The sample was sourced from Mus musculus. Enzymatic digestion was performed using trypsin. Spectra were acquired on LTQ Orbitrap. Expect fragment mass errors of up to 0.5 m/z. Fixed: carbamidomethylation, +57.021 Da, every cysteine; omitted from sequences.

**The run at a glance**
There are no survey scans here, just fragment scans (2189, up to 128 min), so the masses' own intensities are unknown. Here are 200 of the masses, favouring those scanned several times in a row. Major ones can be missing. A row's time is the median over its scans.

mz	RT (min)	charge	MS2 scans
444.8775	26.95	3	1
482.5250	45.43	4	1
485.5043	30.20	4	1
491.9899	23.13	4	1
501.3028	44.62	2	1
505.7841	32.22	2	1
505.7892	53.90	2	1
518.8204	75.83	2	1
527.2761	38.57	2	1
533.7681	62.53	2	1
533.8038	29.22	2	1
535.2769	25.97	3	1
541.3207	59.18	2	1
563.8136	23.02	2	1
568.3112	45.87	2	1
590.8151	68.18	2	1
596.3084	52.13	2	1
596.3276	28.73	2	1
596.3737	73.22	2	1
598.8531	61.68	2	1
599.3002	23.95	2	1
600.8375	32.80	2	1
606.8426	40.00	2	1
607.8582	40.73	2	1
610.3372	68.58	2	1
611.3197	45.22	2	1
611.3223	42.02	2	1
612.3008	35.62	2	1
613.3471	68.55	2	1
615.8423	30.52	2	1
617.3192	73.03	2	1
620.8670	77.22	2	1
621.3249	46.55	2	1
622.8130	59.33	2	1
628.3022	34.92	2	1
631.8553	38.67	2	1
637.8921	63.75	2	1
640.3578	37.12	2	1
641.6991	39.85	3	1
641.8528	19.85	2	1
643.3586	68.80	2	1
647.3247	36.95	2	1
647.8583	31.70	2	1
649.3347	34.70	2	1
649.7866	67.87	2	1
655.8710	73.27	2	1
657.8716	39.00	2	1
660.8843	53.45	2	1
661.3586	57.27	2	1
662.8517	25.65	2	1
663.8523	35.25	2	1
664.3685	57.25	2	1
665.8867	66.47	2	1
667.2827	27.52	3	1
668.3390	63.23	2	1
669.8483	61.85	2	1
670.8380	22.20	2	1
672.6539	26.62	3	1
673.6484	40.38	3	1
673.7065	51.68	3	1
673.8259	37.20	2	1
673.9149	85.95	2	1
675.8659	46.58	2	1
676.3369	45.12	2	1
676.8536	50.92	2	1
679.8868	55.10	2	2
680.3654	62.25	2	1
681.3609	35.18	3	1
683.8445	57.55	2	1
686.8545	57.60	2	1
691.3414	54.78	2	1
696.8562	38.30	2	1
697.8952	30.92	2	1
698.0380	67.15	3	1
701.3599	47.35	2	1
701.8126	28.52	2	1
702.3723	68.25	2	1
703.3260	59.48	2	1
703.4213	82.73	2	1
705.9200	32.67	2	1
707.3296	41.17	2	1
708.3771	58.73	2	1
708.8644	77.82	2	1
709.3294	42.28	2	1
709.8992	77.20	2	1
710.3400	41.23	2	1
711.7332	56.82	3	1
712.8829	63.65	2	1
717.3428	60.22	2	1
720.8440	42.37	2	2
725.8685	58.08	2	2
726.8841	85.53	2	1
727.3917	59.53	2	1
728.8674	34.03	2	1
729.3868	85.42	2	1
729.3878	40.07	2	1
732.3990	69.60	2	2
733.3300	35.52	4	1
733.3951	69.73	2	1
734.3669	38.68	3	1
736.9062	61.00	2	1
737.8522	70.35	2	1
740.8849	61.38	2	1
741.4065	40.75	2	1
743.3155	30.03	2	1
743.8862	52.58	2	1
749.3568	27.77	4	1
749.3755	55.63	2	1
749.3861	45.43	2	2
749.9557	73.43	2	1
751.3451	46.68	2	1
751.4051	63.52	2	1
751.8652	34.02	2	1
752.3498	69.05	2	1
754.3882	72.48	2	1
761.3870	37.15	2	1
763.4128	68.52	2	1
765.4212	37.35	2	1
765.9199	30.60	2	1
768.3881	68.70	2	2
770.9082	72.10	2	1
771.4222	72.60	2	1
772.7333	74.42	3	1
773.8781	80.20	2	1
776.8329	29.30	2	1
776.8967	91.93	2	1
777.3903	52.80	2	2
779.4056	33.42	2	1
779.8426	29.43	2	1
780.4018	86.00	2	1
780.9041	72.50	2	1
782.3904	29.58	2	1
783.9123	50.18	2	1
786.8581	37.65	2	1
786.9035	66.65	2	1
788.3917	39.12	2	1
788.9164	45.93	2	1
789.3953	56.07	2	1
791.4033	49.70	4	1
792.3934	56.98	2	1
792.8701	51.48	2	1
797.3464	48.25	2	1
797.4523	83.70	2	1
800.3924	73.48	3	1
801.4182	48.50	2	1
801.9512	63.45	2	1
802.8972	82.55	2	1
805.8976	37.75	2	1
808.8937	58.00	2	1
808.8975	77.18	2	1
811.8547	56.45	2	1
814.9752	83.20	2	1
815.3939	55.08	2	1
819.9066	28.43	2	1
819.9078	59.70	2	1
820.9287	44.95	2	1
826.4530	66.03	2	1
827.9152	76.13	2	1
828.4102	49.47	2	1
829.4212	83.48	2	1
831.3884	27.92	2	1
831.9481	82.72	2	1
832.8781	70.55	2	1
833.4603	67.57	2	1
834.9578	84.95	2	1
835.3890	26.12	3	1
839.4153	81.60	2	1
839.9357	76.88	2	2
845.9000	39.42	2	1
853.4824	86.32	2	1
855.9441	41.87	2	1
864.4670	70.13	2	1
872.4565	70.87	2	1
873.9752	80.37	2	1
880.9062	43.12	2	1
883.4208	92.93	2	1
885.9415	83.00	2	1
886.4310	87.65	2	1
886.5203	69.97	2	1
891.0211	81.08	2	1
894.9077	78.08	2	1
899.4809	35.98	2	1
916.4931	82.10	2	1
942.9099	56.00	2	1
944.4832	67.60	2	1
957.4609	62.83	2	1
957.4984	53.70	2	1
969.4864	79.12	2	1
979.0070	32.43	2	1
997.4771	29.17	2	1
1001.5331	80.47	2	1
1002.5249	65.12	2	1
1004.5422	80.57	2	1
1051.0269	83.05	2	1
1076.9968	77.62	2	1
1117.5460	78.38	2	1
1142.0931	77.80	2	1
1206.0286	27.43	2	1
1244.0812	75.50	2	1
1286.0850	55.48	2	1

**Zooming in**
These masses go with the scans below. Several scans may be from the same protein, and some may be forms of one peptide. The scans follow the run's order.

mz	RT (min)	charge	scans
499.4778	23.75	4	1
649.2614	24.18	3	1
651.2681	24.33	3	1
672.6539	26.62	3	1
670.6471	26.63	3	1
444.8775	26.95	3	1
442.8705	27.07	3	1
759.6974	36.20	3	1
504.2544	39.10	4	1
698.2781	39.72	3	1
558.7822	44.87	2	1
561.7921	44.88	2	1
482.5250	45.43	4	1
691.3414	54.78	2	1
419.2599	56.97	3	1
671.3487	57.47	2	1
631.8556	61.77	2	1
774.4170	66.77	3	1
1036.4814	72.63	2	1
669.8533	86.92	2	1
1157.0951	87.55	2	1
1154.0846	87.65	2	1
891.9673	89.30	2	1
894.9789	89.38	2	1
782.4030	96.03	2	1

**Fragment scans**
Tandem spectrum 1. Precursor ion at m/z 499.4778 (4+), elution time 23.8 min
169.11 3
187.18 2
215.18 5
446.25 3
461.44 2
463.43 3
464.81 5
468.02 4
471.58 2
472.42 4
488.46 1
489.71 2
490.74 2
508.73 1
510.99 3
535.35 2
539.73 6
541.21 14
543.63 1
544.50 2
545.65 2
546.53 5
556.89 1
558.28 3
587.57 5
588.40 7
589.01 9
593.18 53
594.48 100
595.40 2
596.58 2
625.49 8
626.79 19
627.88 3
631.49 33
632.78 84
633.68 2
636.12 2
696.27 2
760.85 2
Ranking:
1. VDCTQHYAVCSEHQVR[Label:13C(6)] (confident, 99%)
Protein: Thioredoxin domain-containing protein 5 (Txndc5, Q91W90)
Peak annotations:
461.44,y7++
510.99,y8++
546.53,y9++
696.27,y11++
541.21,y13+++
594.48,y14+++
632.78,y15+++
215.18,b2
626.79,y15-H2O+++

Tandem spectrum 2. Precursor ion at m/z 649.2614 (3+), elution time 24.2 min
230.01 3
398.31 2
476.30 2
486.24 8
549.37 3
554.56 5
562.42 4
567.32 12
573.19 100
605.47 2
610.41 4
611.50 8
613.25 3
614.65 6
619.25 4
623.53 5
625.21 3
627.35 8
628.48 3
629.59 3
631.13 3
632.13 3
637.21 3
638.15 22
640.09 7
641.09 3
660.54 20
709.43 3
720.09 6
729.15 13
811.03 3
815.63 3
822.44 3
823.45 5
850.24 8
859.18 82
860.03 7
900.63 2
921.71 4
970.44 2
Ranking:
1. NDPYHPDHFNCANCGK (confident, 99%)
Protein: LIM and senescent cell antigen-like-containing domain protein 1 (Lims1, Q99JW4)
Peak annotations:
549.37,y5
709.43,y6
823.45,y7
970.44,y8
554.56,y9++
660.54,y11++
729.15,y12++
859.18,y14++
573.19,y14+++
627.35,b5
562.42,b9++
619.25,b10++
900.63,b15++
822.44,b7-NH3
567.32,y14-H2O+++ or y14-NH3+++
850.24,y14-H2O++ or y14-NH3++
628.48,b5 iso1

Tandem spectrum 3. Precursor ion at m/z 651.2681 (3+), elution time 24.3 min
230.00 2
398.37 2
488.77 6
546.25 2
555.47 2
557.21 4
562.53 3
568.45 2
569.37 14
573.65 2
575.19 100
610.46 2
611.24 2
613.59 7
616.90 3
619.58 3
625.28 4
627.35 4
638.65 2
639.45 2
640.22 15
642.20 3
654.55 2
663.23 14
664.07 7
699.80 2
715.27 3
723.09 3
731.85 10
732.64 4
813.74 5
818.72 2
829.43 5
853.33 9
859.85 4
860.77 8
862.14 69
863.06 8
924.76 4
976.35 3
Compared with scan 2, the neutral mass is about 6.02 Da heavier. Recurring here: scan 2's b5, b9++ and b10++. Moved by the same mass, divided by the ion's charge: that scan's y6 to 715.27, y7 to 829.43, y9++ to 557.21, y11++ to 663.23, y12++ to 731.85.
Ranking:
1. NDPYHPDHFNCANCGK[Label:13C(6)] (confident, 99%)
Protein: LIM and senescent cell antigen-like-containing domain protein 1 (Lims1, Q99JW4)
Peak annotations:
715.27,y6
829.43,y7
557.21,y9++
663.23,y11++
731.85,y12++
813.74,y13++
862.14,y14++
575.19,y14+++
230.00,b2
627.35,b5
562.53,b9++
619.58,b10++
569.37,y14-H2O+++ or y14-NH3+++
853.33,y14-H2O++ or y14-NH3++

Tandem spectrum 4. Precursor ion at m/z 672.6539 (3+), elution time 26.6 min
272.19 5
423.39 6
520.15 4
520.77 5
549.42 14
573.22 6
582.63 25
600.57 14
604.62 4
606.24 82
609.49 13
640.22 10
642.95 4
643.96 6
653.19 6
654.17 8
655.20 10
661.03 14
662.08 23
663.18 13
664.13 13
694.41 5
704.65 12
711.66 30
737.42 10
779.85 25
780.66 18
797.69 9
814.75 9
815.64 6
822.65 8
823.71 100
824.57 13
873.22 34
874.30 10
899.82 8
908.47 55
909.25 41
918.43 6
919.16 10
Ranking:
1. SLAVSHVCQCHQGELER[Label:13C(6)] (confident, 99%)
Protein: Golgb1 protein (Golgb1, B2RWW2)
Peak annotations:
423.39,y3
609.49,y5
737.42,y6
662.08,y10++
711.66,y11++
779.85,y12++
823.71,y13++
549.42,y13+++
873.22,y14++
582.63,y14+++
908.47,y15++
606.24,y15+++
643.96,y16+++
272.19,b3
694.41,b7
640.22,b11++
704.65,b12++
797.69,b14++
918.43,b16++

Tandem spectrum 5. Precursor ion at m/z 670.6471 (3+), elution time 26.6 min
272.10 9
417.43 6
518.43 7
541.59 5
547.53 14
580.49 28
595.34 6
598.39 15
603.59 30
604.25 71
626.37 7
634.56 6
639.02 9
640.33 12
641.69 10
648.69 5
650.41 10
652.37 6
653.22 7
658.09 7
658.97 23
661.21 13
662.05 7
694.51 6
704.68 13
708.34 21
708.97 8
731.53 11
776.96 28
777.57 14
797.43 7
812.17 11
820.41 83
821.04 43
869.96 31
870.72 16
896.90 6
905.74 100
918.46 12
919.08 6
Compared with scan 4, the neutral mass is about 6.02 Da lighter. Recurring here: that scan's b3, b7, b11++, b12++, b14++ and b16++. Shifted by that mass, divided by the ion's charge: scan 4's y3 to 417.43, y5 to 603.59, y6 to 731.53, y10++ to 658.97, y11++ to 708.34.
Ranking:
1. SLAVSHVCQCHQGELER (confident, 99%)
Protein: Golgb1 protein (Golgb1, B2RWW2)
Peak annotations:
417.43,y3
603.59,y5
731.53,y6
658.97,y10++
708.34,y11++
776.96,y12++
518.43,y12+++
820.41,y13++
547.53,y13+++
869.96,y14++
580.49,y14+++
905.74,y15++
604.25,y15+++
272.10,b3
595.34,b6
694.51,b7
640.33,b11++
704.68,b12++
797.43,b14++
918.46,b16++

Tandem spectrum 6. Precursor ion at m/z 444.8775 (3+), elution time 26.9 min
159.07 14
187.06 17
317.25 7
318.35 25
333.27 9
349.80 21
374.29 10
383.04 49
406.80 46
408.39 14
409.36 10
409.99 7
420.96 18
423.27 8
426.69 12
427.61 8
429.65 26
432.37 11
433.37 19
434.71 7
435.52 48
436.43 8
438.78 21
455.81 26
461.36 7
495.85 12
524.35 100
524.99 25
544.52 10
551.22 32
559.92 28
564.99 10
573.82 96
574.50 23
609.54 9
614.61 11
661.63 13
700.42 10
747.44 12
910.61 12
Ranking:
1. DAVHYGGWEHR[Label:13C(6)] (confident, 99%)
Protein: Neutral alpha-glucosidase AB (Ganab, Q8BHN3)
Peak annotations:
318.35,y2
317.25,y4++
747.44,y6
374.29,y6++
910.61,y7
455.81,y7++
524.35,y8++
573.82,y9++
383.04,y9+++
609.54,y10++
406.80,y10+++
187.06,b2
423.27,b4
700.42,b7
564.99,y9-H2O++
434.71,b8-H2O++

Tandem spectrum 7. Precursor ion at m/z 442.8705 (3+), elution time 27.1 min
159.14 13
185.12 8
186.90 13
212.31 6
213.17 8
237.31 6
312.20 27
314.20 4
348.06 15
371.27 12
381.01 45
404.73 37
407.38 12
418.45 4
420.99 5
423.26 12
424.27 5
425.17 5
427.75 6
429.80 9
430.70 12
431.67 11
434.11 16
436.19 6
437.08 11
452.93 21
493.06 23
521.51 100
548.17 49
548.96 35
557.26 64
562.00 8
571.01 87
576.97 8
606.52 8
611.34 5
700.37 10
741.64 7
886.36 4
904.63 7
Relative to scan 6, this peptide measures about 6.02 Da lighter. Recurring here: that scan's b2, b4 and b7. Shifted by that mass, divided by the ion's charge: that scan's y2 to 312.20, y4++ to 314.20, y6++ to 371.27, y7 to 904.63, y7++ to 452.93.
Ranking:
1. DAVHYGGWEHR (confident, 99%)
Protein: Neutral alpha-glucosidase AB (Ganab, Q8BHN3)
Peak annotations:
312.20,y2
314.20,y4++
371.27,y6++
904.63,y7
452.93,y7++
521.51,y8++
348.06,y8+++
571.01,y9++
381.01,y9+++
606.52,y10++
404.73,y10+++
186.90,b2
423.26,b4
700.37,b7
886.36,b8
576.97,b10++
562.00,y9-H2O++
437.08,precursor-H2O+++
159.14,imm W

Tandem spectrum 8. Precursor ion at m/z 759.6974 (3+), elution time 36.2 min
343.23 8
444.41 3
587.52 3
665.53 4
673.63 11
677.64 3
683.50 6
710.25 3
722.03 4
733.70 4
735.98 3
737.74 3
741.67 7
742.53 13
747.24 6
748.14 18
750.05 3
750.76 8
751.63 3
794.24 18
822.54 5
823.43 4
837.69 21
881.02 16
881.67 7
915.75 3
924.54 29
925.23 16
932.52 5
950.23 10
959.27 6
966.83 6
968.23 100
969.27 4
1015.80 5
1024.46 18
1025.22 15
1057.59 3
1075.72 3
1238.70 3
Ranking:
1. NDLSSSSGSLNLSHGSSSLEHR[Label:13C(6)] (confident, 99%)
Protein: Rho guanine nucleotide exchange factor 10 (Arhgef10, Q8C033)
Peak annotations:
665.53,y12++
794.24,y15++
837.69,y16++
881.02,y17++
924.54,y18++
968.23,y19++
1024.46,y20++
683.50,y20+++
343.23,b3
748.14,b8

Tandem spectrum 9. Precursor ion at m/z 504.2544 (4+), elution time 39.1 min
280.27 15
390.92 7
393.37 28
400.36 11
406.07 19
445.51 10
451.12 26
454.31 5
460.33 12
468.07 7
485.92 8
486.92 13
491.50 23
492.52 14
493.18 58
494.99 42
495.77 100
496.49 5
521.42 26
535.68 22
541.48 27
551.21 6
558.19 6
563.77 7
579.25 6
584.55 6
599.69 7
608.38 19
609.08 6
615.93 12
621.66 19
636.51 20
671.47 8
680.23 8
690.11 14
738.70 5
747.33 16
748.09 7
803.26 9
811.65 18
Ranking:
1. K[Label:13C(6)]EPFFHGHDNYDQLVR[Label:13C(6)] (confident, 99%)
Protein: Casein kinase II subunit alpha (Csnk2a1, Q60737)
Peak annotations:
280.27,y2
393.37,y3
521.42,y4
636.51,y5
584.55,y14+++
608.38,b10++
406.07,b10+++
690.11,b11++
747.33,b12++
811.65,b13++
541.48,b13+++
671.47,y11-H2O++

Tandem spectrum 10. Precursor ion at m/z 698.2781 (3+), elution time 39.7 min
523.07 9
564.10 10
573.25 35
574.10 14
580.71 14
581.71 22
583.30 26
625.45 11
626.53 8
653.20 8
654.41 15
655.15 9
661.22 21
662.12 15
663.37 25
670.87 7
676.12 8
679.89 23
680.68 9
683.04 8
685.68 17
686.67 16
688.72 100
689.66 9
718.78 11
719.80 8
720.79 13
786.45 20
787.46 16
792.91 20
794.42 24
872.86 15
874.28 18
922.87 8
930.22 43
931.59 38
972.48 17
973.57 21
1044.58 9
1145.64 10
Ranking:
1. CANCFDCPGCMHTLSTR[Label:13C(6)] (probable, 90%)
Protein: Dynactin subunit 4 (Dctn4, Q8CBY8)
Peak annotations:
663.37,y11++
720.79,y12++
794.42,y13++
874.28,y14++
931.59,y15++
653.20,b5
583.30,y5 or y10++

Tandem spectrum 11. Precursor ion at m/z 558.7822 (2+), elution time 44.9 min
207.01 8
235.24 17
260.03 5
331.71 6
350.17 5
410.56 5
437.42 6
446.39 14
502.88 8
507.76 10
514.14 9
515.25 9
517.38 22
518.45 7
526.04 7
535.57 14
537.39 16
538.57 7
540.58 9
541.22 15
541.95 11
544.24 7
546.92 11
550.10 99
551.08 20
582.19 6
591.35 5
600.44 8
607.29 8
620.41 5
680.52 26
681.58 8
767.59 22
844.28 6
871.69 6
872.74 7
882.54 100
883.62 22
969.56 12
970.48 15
Ranking:
1. FSDSYASVIK (confident, 99%)
Protein: CTP synthase 1 (Ctps1, P70698)
Peak annotations:
446.39,y4
517.38,y5
680.52,y6
767.59,y7
882.54,y8
969.56,y9
235.24,b2
350.17,b3
437.42,b4
600.44,b5
970.48,b9
582.19,b5-H2O
550.10,precursor-H2O++
518.45,y5 iso1
681.58,y6 iso1
883.62,y8 iso1

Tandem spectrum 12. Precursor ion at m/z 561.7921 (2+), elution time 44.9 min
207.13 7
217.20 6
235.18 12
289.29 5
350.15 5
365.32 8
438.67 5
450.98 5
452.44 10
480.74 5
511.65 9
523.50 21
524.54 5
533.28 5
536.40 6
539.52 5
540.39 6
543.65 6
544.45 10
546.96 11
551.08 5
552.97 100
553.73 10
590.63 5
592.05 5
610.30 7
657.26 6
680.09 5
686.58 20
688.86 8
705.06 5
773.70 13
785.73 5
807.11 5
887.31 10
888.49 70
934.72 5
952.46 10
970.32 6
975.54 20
Compared with scan 11, the neutral mass is about 6.02 Da heavier. The peaks in common include scan 11's b2, b3 and b9. Shifted by that mass: scan 11's y4 to 452.44, y5 to 523.50, y6 to 686.58, y7 to 773.70, y8 to 888.49.
Ranking:
1. FSDSYASVIK[Label:13C(6)] (confident, 99%)
Protein: CTP synthase 1 (Ctps1, P70698)
Peak annotations:
365.32,y3
452.44,y4
523.50,y5
686.58,y6
773.70,y7
888.49,y8
975.54,y9
235.18,b2
350.15,b3
970.32,b9
217.20,b2-H2O
952.46,b9-H2O
207.13,a2
552.97,precursor-H2O++
524.54,y5 iso1

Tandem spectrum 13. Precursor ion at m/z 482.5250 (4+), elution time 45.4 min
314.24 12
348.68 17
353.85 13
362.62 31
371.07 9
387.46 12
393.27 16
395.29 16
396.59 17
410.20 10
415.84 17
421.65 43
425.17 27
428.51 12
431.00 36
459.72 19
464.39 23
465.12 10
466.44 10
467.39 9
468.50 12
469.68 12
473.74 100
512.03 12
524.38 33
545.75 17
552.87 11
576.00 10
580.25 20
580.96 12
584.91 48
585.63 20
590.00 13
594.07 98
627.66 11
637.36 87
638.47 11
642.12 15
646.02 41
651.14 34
Ranking:
1. K[Label:13C(6)]HLEINPDHSIIETLR[Label:13C(6)] (confident, 99%)
Protein: Heat shock protein HSP 90-alpha (Hsp90aa1, P07901)
Peak annotations:
395.29,y3
524.38,y4
637.36,y5
594.07,y10++
651.14,y11++
314.24,b5++
646.02,b11++
431.00,b11+++
638.47,y5 iso1

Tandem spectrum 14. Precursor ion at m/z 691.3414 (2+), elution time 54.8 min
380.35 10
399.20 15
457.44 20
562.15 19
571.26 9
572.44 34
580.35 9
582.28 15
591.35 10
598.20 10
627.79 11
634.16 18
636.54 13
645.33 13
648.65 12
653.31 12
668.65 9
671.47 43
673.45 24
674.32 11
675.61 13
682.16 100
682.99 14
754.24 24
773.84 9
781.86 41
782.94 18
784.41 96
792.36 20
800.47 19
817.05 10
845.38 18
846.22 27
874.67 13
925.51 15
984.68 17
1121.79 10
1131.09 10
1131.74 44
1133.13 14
Ranking:
1. FTYSVLVDGCSK[Label:13C(6)] (probable, 85%)
Protein: Collagen alpha-2(I) chain (Col1a2, Q01149)
Peak annotations:
457.44,y4
572.44,y5
671.47,y6
784.41,y7
598.20,b5
925.51,b8
653.31,y6-H2O
580.35,b5-H2O
682.16,precursor-H2O++

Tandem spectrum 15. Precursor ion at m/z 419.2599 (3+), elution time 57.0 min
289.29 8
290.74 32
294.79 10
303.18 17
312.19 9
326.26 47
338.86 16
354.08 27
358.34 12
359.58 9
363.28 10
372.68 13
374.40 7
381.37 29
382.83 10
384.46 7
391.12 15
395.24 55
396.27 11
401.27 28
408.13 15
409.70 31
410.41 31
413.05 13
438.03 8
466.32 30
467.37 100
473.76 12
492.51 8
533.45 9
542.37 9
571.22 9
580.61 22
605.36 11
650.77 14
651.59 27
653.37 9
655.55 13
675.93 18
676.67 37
Ranking:
1. LK[Label:13C(6)]DLEALLNSK[Label:13C(6)] (confident, 99%)
Protein: Prelamin-A/C (Lmna, P48678)
Peak annotations:
354.08,y3
467.37,y4
580.61,y5
290.74,y5++
651.59,y6
326.26,y6++
391.12,y7++
363.28,b3
605.36,b5
303.18,b5++
338.86,b6++
395.24,b7++

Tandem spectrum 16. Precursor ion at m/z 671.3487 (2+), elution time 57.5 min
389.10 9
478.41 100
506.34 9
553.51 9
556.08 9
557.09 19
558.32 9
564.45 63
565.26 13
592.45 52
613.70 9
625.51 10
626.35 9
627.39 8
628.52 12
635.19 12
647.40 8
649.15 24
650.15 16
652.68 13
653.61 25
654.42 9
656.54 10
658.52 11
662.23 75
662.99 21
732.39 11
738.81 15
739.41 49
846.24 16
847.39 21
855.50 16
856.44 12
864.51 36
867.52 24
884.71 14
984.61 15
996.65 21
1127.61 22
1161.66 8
Ranking:
1. TIMEQFNPSLR[Label:13C(6)] (confident, 99%)
Protein: BAR/IMD domain-containing adapter protein 2 (Baiap2, Q8BKX1)
Peak annotations:
478.41,y4
592.45,y5
739.41,y6
867.52,y7
996.65,y8
1127.61,y9
564.45,y9++
864.51,b7
1161.66,b10
732.39,b6-H2O
847.39,b7-NH3
662.23,precursor-H2O++

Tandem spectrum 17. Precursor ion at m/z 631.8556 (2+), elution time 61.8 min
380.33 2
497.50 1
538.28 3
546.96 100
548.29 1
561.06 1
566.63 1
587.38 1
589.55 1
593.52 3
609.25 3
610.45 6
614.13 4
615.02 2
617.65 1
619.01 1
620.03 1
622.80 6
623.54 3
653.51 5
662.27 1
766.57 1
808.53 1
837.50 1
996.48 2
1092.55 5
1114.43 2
Ranking:
1. GLPDNISSVLNK[Label:13C(6)] (confident, 99%)
Protein: UTP--glucose-1-phosphate uridylyltransferase (Ugp2, Q91ZJ5)
Peak annotations:
653.51,y6
546.96,y10++
610.45,b6
593.52,b6-NH3
622.80,precursor-H2O++

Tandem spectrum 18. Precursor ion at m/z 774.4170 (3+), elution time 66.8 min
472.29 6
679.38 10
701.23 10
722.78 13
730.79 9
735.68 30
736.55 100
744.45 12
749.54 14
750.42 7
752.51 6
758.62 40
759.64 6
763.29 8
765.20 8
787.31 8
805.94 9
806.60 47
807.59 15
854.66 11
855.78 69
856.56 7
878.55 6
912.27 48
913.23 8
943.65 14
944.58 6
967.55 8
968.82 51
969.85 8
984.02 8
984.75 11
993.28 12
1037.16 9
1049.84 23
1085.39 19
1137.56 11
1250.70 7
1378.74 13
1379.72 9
Ranking:
1. DGNVLLHEMQIQHPTASLIAK[Label:13C(6)] (possible, 50%)
2. DGNVLLHEMQIQHPTASIIAK[Label:13C(6)] (possible, 50%)
Protein: T-complex protein 1 subunit zeta (Cct6a, P80317) (or a close relative)
Peak annotations (first sequence):
806.60,y8
943.65,y9
472.29,y9++
722.78,y13++
787.31,y14++
855.78,y15++
912.27,y16++
968.82,y17++
679.38,y18+++
736.55,y20+++
878.55,b8
1137.56,b10
1250.70,b11
1378.74,b12
758.62,b13++
993.28,b18++
1049.84,b19++
1085.39,b20++
984.02,b18-H2O++
749.54,b7 or b13-H2O++
807.59,y8 iso1
944.58,y9 iso1
1379.72,b12 iso1

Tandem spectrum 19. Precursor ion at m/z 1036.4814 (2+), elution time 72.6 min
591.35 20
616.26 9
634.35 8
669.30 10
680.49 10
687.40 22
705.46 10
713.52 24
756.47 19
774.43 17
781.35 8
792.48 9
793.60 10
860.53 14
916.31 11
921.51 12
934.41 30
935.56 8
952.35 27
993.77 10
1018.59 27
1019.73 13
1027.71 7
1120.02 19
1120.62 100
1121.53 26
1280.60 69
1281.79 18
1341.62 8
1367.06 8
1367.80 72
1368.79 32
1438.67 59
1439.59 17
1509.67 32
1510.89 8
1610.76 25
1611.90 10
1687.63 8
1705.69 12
Ranking:
1. TCSLTAASCPYFCSVLTK[Label:13C(6)] (confident, 99%)
Protein: Ribonuclease inhibitor (Rnh1, Q91VI7)
Peak annotations:
713.52,y6
860.53,y7
1120.62,y9
1280.60,y10
1367.80,y11
1438.67,y12
1509.67,y13
1610.76,y14
634.35,b6
705.46,b7
792.48,b8
952.35,b9
1705.69,b15
616.26,b6-H2O
687.40,b7-H2O
774.43,b8-H2O
934.41,b9-H2O
1341.62,b12-H2O
1687.63,b15-H2O
1027.71,precursor-H2O++
935.56,b9-H2O iso1
1121.53,y9 iso1
1281.79,y10 iso1
1368.79,y11 iso1
1439.59,y12 iso1
1611.90,y14 iso1

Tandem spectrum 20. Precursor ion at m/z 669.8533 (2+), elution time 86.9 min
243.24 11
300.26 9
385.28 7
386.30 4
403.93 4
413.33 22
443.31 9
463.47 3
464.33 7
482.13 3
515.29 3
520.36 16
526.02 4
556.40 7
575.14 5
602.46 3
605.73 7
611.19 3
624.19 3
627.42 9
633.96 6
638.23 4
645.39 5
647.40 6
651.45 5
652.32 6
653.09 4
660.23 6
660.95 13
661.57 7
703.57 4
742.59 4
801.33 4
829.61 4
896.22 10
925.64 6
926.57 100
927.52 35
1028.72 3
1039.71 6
Ranking:
1. LGELPSWIMMR[Label:13C(6)] (confident, 99%)
Protein: ATP synthase F(0) complex subunit f, mitochondrial (Atp5mf, P56135)
Peak annotations:
443.31,y3
556.40,y4
742.59,y5
829.61,y6
926.57,y7
1039.71,y8
520.36,y8++
300.26,b3
413.33,b4
385.28,a4
660.95,precursor-H2O++
927.52,y7 iso1

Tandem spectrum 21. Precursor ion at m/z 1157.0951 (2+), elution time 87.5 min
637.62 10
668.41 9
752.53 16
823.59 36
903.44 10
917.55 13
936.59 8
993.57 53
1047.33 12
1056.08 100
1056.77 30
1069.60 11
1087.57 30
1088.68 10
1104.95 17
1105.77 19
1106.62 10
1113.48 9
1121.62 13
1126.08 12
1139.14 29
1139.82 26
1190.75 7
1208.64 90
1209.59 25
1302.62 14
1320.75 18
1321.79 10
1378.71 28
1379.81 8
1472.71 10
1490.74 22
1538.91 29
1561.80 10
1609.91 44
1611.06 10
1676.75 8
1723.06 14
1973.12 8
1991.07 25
Ranking:
1. TTPYQIACGISQGLADNTVVAK[Label:13C(6)] (confident, 99%)
Protein: Threonine--tRNA ligase 1, cytoplasmic (Tars1, Q9D0R2)
Peak annotations:
637.62,y6
752.53,y7
823.59,y8
936.59,y9
993.57,y10
1121.62,y11
1208.64,y12
1378.71,y14
1538.91,y15
1609.91,y16
1723.06,y17
1056.08,y20++
1105.77,b10
1320.75,b12
1490.74,b14
1561.80,b15
1676.75,b16
1991.07,b19
1190.75,y12-H2O
1047.33,y20-H2O++
917.55,b8-H2O
1087.57,b10-H2O
1302.62,b12-H2O
1973.12,b19-H2O
1106.62,b10 iso1
1209.59,y12 iso1
1379.81,y14 iso1
1611.06,y16 iso1

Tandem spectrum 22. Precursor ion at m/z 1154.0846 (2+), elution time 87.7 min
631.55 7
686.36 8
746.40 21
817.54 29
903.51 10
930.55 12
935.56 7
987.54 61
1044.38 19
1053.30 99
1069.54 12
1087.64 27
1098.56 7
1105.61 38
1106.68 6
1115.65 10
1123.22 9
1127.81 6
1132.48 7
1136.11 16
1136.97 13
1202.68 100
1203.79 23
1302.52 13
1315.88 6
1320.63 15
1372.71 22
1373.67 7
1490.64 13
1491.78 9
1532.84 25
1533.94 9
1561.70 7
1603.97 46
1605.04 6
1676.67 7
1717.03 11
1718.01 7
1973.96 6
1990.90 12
Relative to scan 21, the neutral mass is about 6.02 Da lighter. Shared peaks include that scan's b10, b12, b14, b15, b16 and b19. Moved by the same mass: scan 21's y6 to 631.55, y7 to 746.40, y8 to 817.54, y9 to 930.55, y10 to 987.54.
Ranking:
1. TTPYQIACGISQGLADNTVVAK (confident, 99%)
Protein: Threonine--tRNA ligase 1, cytoplasmic (Tars1, Q9D0R2)
Peak annotations:
631.55,y6
746.40,y7
817.54,y8
930.55,y9
987.54,y10
1115.65,y11
1202.68,y12
1315.88,y13
1372.71,y14
1532.84,y15
1603.97,y16
1717.03,y17
1053.30,y20++
935.56,b8
1105.61,b10
1320.63,b12
1490.64,b14
1561.70,b15
1676.67,b16
1990.90,b19
1098.56,y11-NH3
686.36,b6-H2O
1087.64,b10-H2O
1302.52,b12-H2O
1973.96,b19-NH3
1106.68,b10 iso1
1203.79,y12 iso1
1373.67,y14 iso1
1491.78,b14 iso1
1533.94,y15 iso1
1605.04,y16 iso1
1718.01,y17 iso1

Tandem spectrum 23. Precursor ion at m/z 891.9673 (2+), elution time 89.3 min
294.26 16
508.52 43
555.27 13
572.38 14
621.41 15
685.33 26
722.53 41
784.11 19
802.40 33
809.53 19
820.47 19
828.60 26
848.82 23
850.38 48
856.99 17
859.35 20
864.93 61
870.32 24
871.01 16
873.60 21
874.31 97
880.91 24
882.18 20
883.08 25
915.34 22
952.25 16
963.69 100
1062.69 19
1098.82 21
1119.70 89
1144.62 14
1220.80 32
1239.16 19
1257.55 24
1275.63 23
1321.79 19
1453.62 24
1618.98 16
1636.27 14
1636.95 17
Ranking:
1. ETACTTGVLQTLTLFK (confident, 99%)
Protein: Aspartyl aminopeptidase (Dnpep, Q9Z2W0)
Peak annotations:
294.26,y2
508.52,y4
621.41,y5
722.53,y6
850.38,y7
963.69,y8
1062.69,y9
1119.70,y10
1220.80,y11
1321.79,y12
820.47,b8
1275.63,b12
802.40,b8-H2O
1144.62,b11-H2O
1636.95,b15 or y15-NH3
883.08,precursor-H2O++

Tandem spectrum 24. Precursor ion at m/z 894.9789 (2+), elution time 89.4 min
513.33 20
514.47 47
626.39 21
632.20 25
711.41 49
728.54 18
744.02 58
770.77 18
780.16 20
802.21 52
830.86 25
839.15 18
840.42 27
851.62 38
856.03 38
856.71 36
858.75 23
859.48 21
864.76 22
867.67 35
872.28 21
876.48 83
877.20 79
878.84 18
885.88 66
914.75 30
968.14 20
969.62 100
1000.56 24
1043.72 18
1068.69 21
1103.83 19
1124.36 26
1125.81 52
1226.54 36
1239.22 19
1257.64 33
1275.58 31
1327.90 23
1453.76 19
Compared with scan 23, the neutral mass is about 6.02 Da heavier. Shared peaks include scan 23's b12. Shifted by that mass: that scan's y4 to 514.47, y6 to 728.54, y7 to 856.71, y8 to 969.62, y9 to 1068.69.
Ranking:
1. ETACTTGVLQTLTLFK[Label:13C(6)] (confident, 99%)
Protein: Aspartyl aminopeptidase (Dnpep, Q9Z2W0)
Peak annotations:
514.47,y4
728.54,y6
856.71,y7
969.62,y8
1068.69,y9
1125.81,y10
1226.54,y11
1327.90,y12
780.16,y14++
830.86,y15++
1275.58,b12
1043.72,b10-H2O
1257.64,b12-H2O
885.88,precursor-H2O++

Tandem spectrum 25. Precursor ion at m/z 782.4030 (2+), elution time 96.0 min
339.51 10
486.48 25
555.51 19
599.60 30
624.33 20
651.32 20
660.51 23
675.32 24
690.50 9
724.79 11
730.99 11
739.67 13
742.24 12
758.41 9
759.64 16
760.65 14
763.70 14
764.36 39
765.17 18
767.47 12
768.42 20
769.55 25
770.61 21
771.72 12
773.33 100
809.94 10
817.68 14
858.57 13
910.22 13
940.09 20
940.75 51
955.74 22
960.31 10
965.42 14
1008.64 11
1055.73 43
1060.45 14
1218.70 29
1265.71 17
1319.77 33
Ranking:
1. MLTYDPMLLFTGR[Label:13C(6)] (confident, 99%)
Protein: All-trans-retinol dehydrogenase [NAD(+)] ADH7 (Adh7, Q64437)
Peak annotations:
339.51,y3
486.48,y4
599.60,y5
940.75,y8
1055.73,y9
1218.70,y10
1319.77,y11
660.51,y11++
624.33,b5
965.42,b8
773.33,precursor-H2O++

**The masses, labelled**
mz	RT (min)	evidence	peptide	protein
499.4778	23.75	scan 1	VDCTQHYAVCSEHQVR[Label:13C(6)]	Txndc5
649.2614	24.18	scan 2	NDPYHPDHFNCANCGK	Lims1
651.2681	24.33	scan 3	NDPYHPDHFNCANCGK[Label:13C(6)]	Lims1
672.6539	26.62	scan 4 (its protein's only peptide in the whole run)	SLAVSHVCQCHQGELER[Label:13C(6)]	Golgb1 (rests on one peptide)
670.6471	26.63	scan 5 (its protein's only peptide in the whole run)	SLAVSHVCQCHQGELER	Golgb1 (rests on one peptide)
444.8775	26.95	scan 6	DAVHYGGWEHR[Label:13C(6)]	Ganab
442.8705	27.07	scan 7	DAVHYGGWEHR	Ganab
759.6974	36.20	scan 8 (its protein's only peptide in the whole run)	NDLSSSSGSLNLSHGSSSLEHR[Label:13C(6)]	Arhgef10 (rests on one peptide)
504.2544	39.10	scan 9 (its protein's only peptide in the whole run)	K[Label:13C(6)]EPFFHGHDNYDQLVR[Label:13C(6)]	Csnk2a1 (rests on one peptide)
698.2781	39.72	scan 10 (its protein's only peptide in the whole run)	CANCFDCPGCMHTLSTR[Label:13C(6)]	Dctn4 (rests on one peptide)
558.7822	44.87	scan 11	FSDSYASVIK	Ctps1
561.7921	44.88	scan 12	FSDSYASVIK[Label:13C(6)]	Ctps1
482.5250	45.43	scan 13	K[Label:13C(6)]HLEINPDHSIIETLR[Label:13C(6)]	Hsp90aa1
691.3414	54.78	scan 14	FTYSVLVDGCSK[Label:13C(6)]	Col1a2
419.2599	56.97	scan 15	LK[Label:13C(6)]DLEALLNSK[Label:13C(6)]	Lmna
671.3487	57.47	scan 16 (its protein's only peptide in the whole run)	TIMEQFNPSLR[Label:13C(6)]	Baiap2 (rests on one peptide)
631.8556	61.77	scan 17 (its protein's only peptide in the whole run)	GLPDNISSVLNK[Label:13C(6)]	Ugp2 (rests on one peptide)
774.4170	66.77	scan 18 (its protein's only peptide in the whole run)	DGNVLLHEMQIQHPTASLIAK[Label:13C(6)] (I or L uncertain)	Cct6a (or a close relative) (rests on one peptide)
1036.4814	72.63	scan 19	TCSLTAASCPYFCSVLTK[Label:13C(6)]	Rnh1
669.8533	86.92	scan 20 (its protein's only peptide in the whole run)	LGELPSWIMMR[Label:13C(6)]	Atp5mf (rests on one peptide)
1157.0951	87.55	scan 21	TTPYQIACGISQGLADNTVVAK[Label:13C(6)]	Tars1
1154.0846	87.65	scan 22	TTPYQIACGISQGLADNTVVAK	Tars1
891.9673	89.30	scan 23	ETACTTGVLQTLTLFK	Dnpep
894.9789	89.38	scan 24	ETACTTGVLQTLTLFK[Label:13C(6)]	Dnpep
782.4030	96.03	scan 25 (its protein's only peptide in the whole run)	MLTYDPMLLFTGR[Label:13C(6)]	Adh7 (rests on one peptide)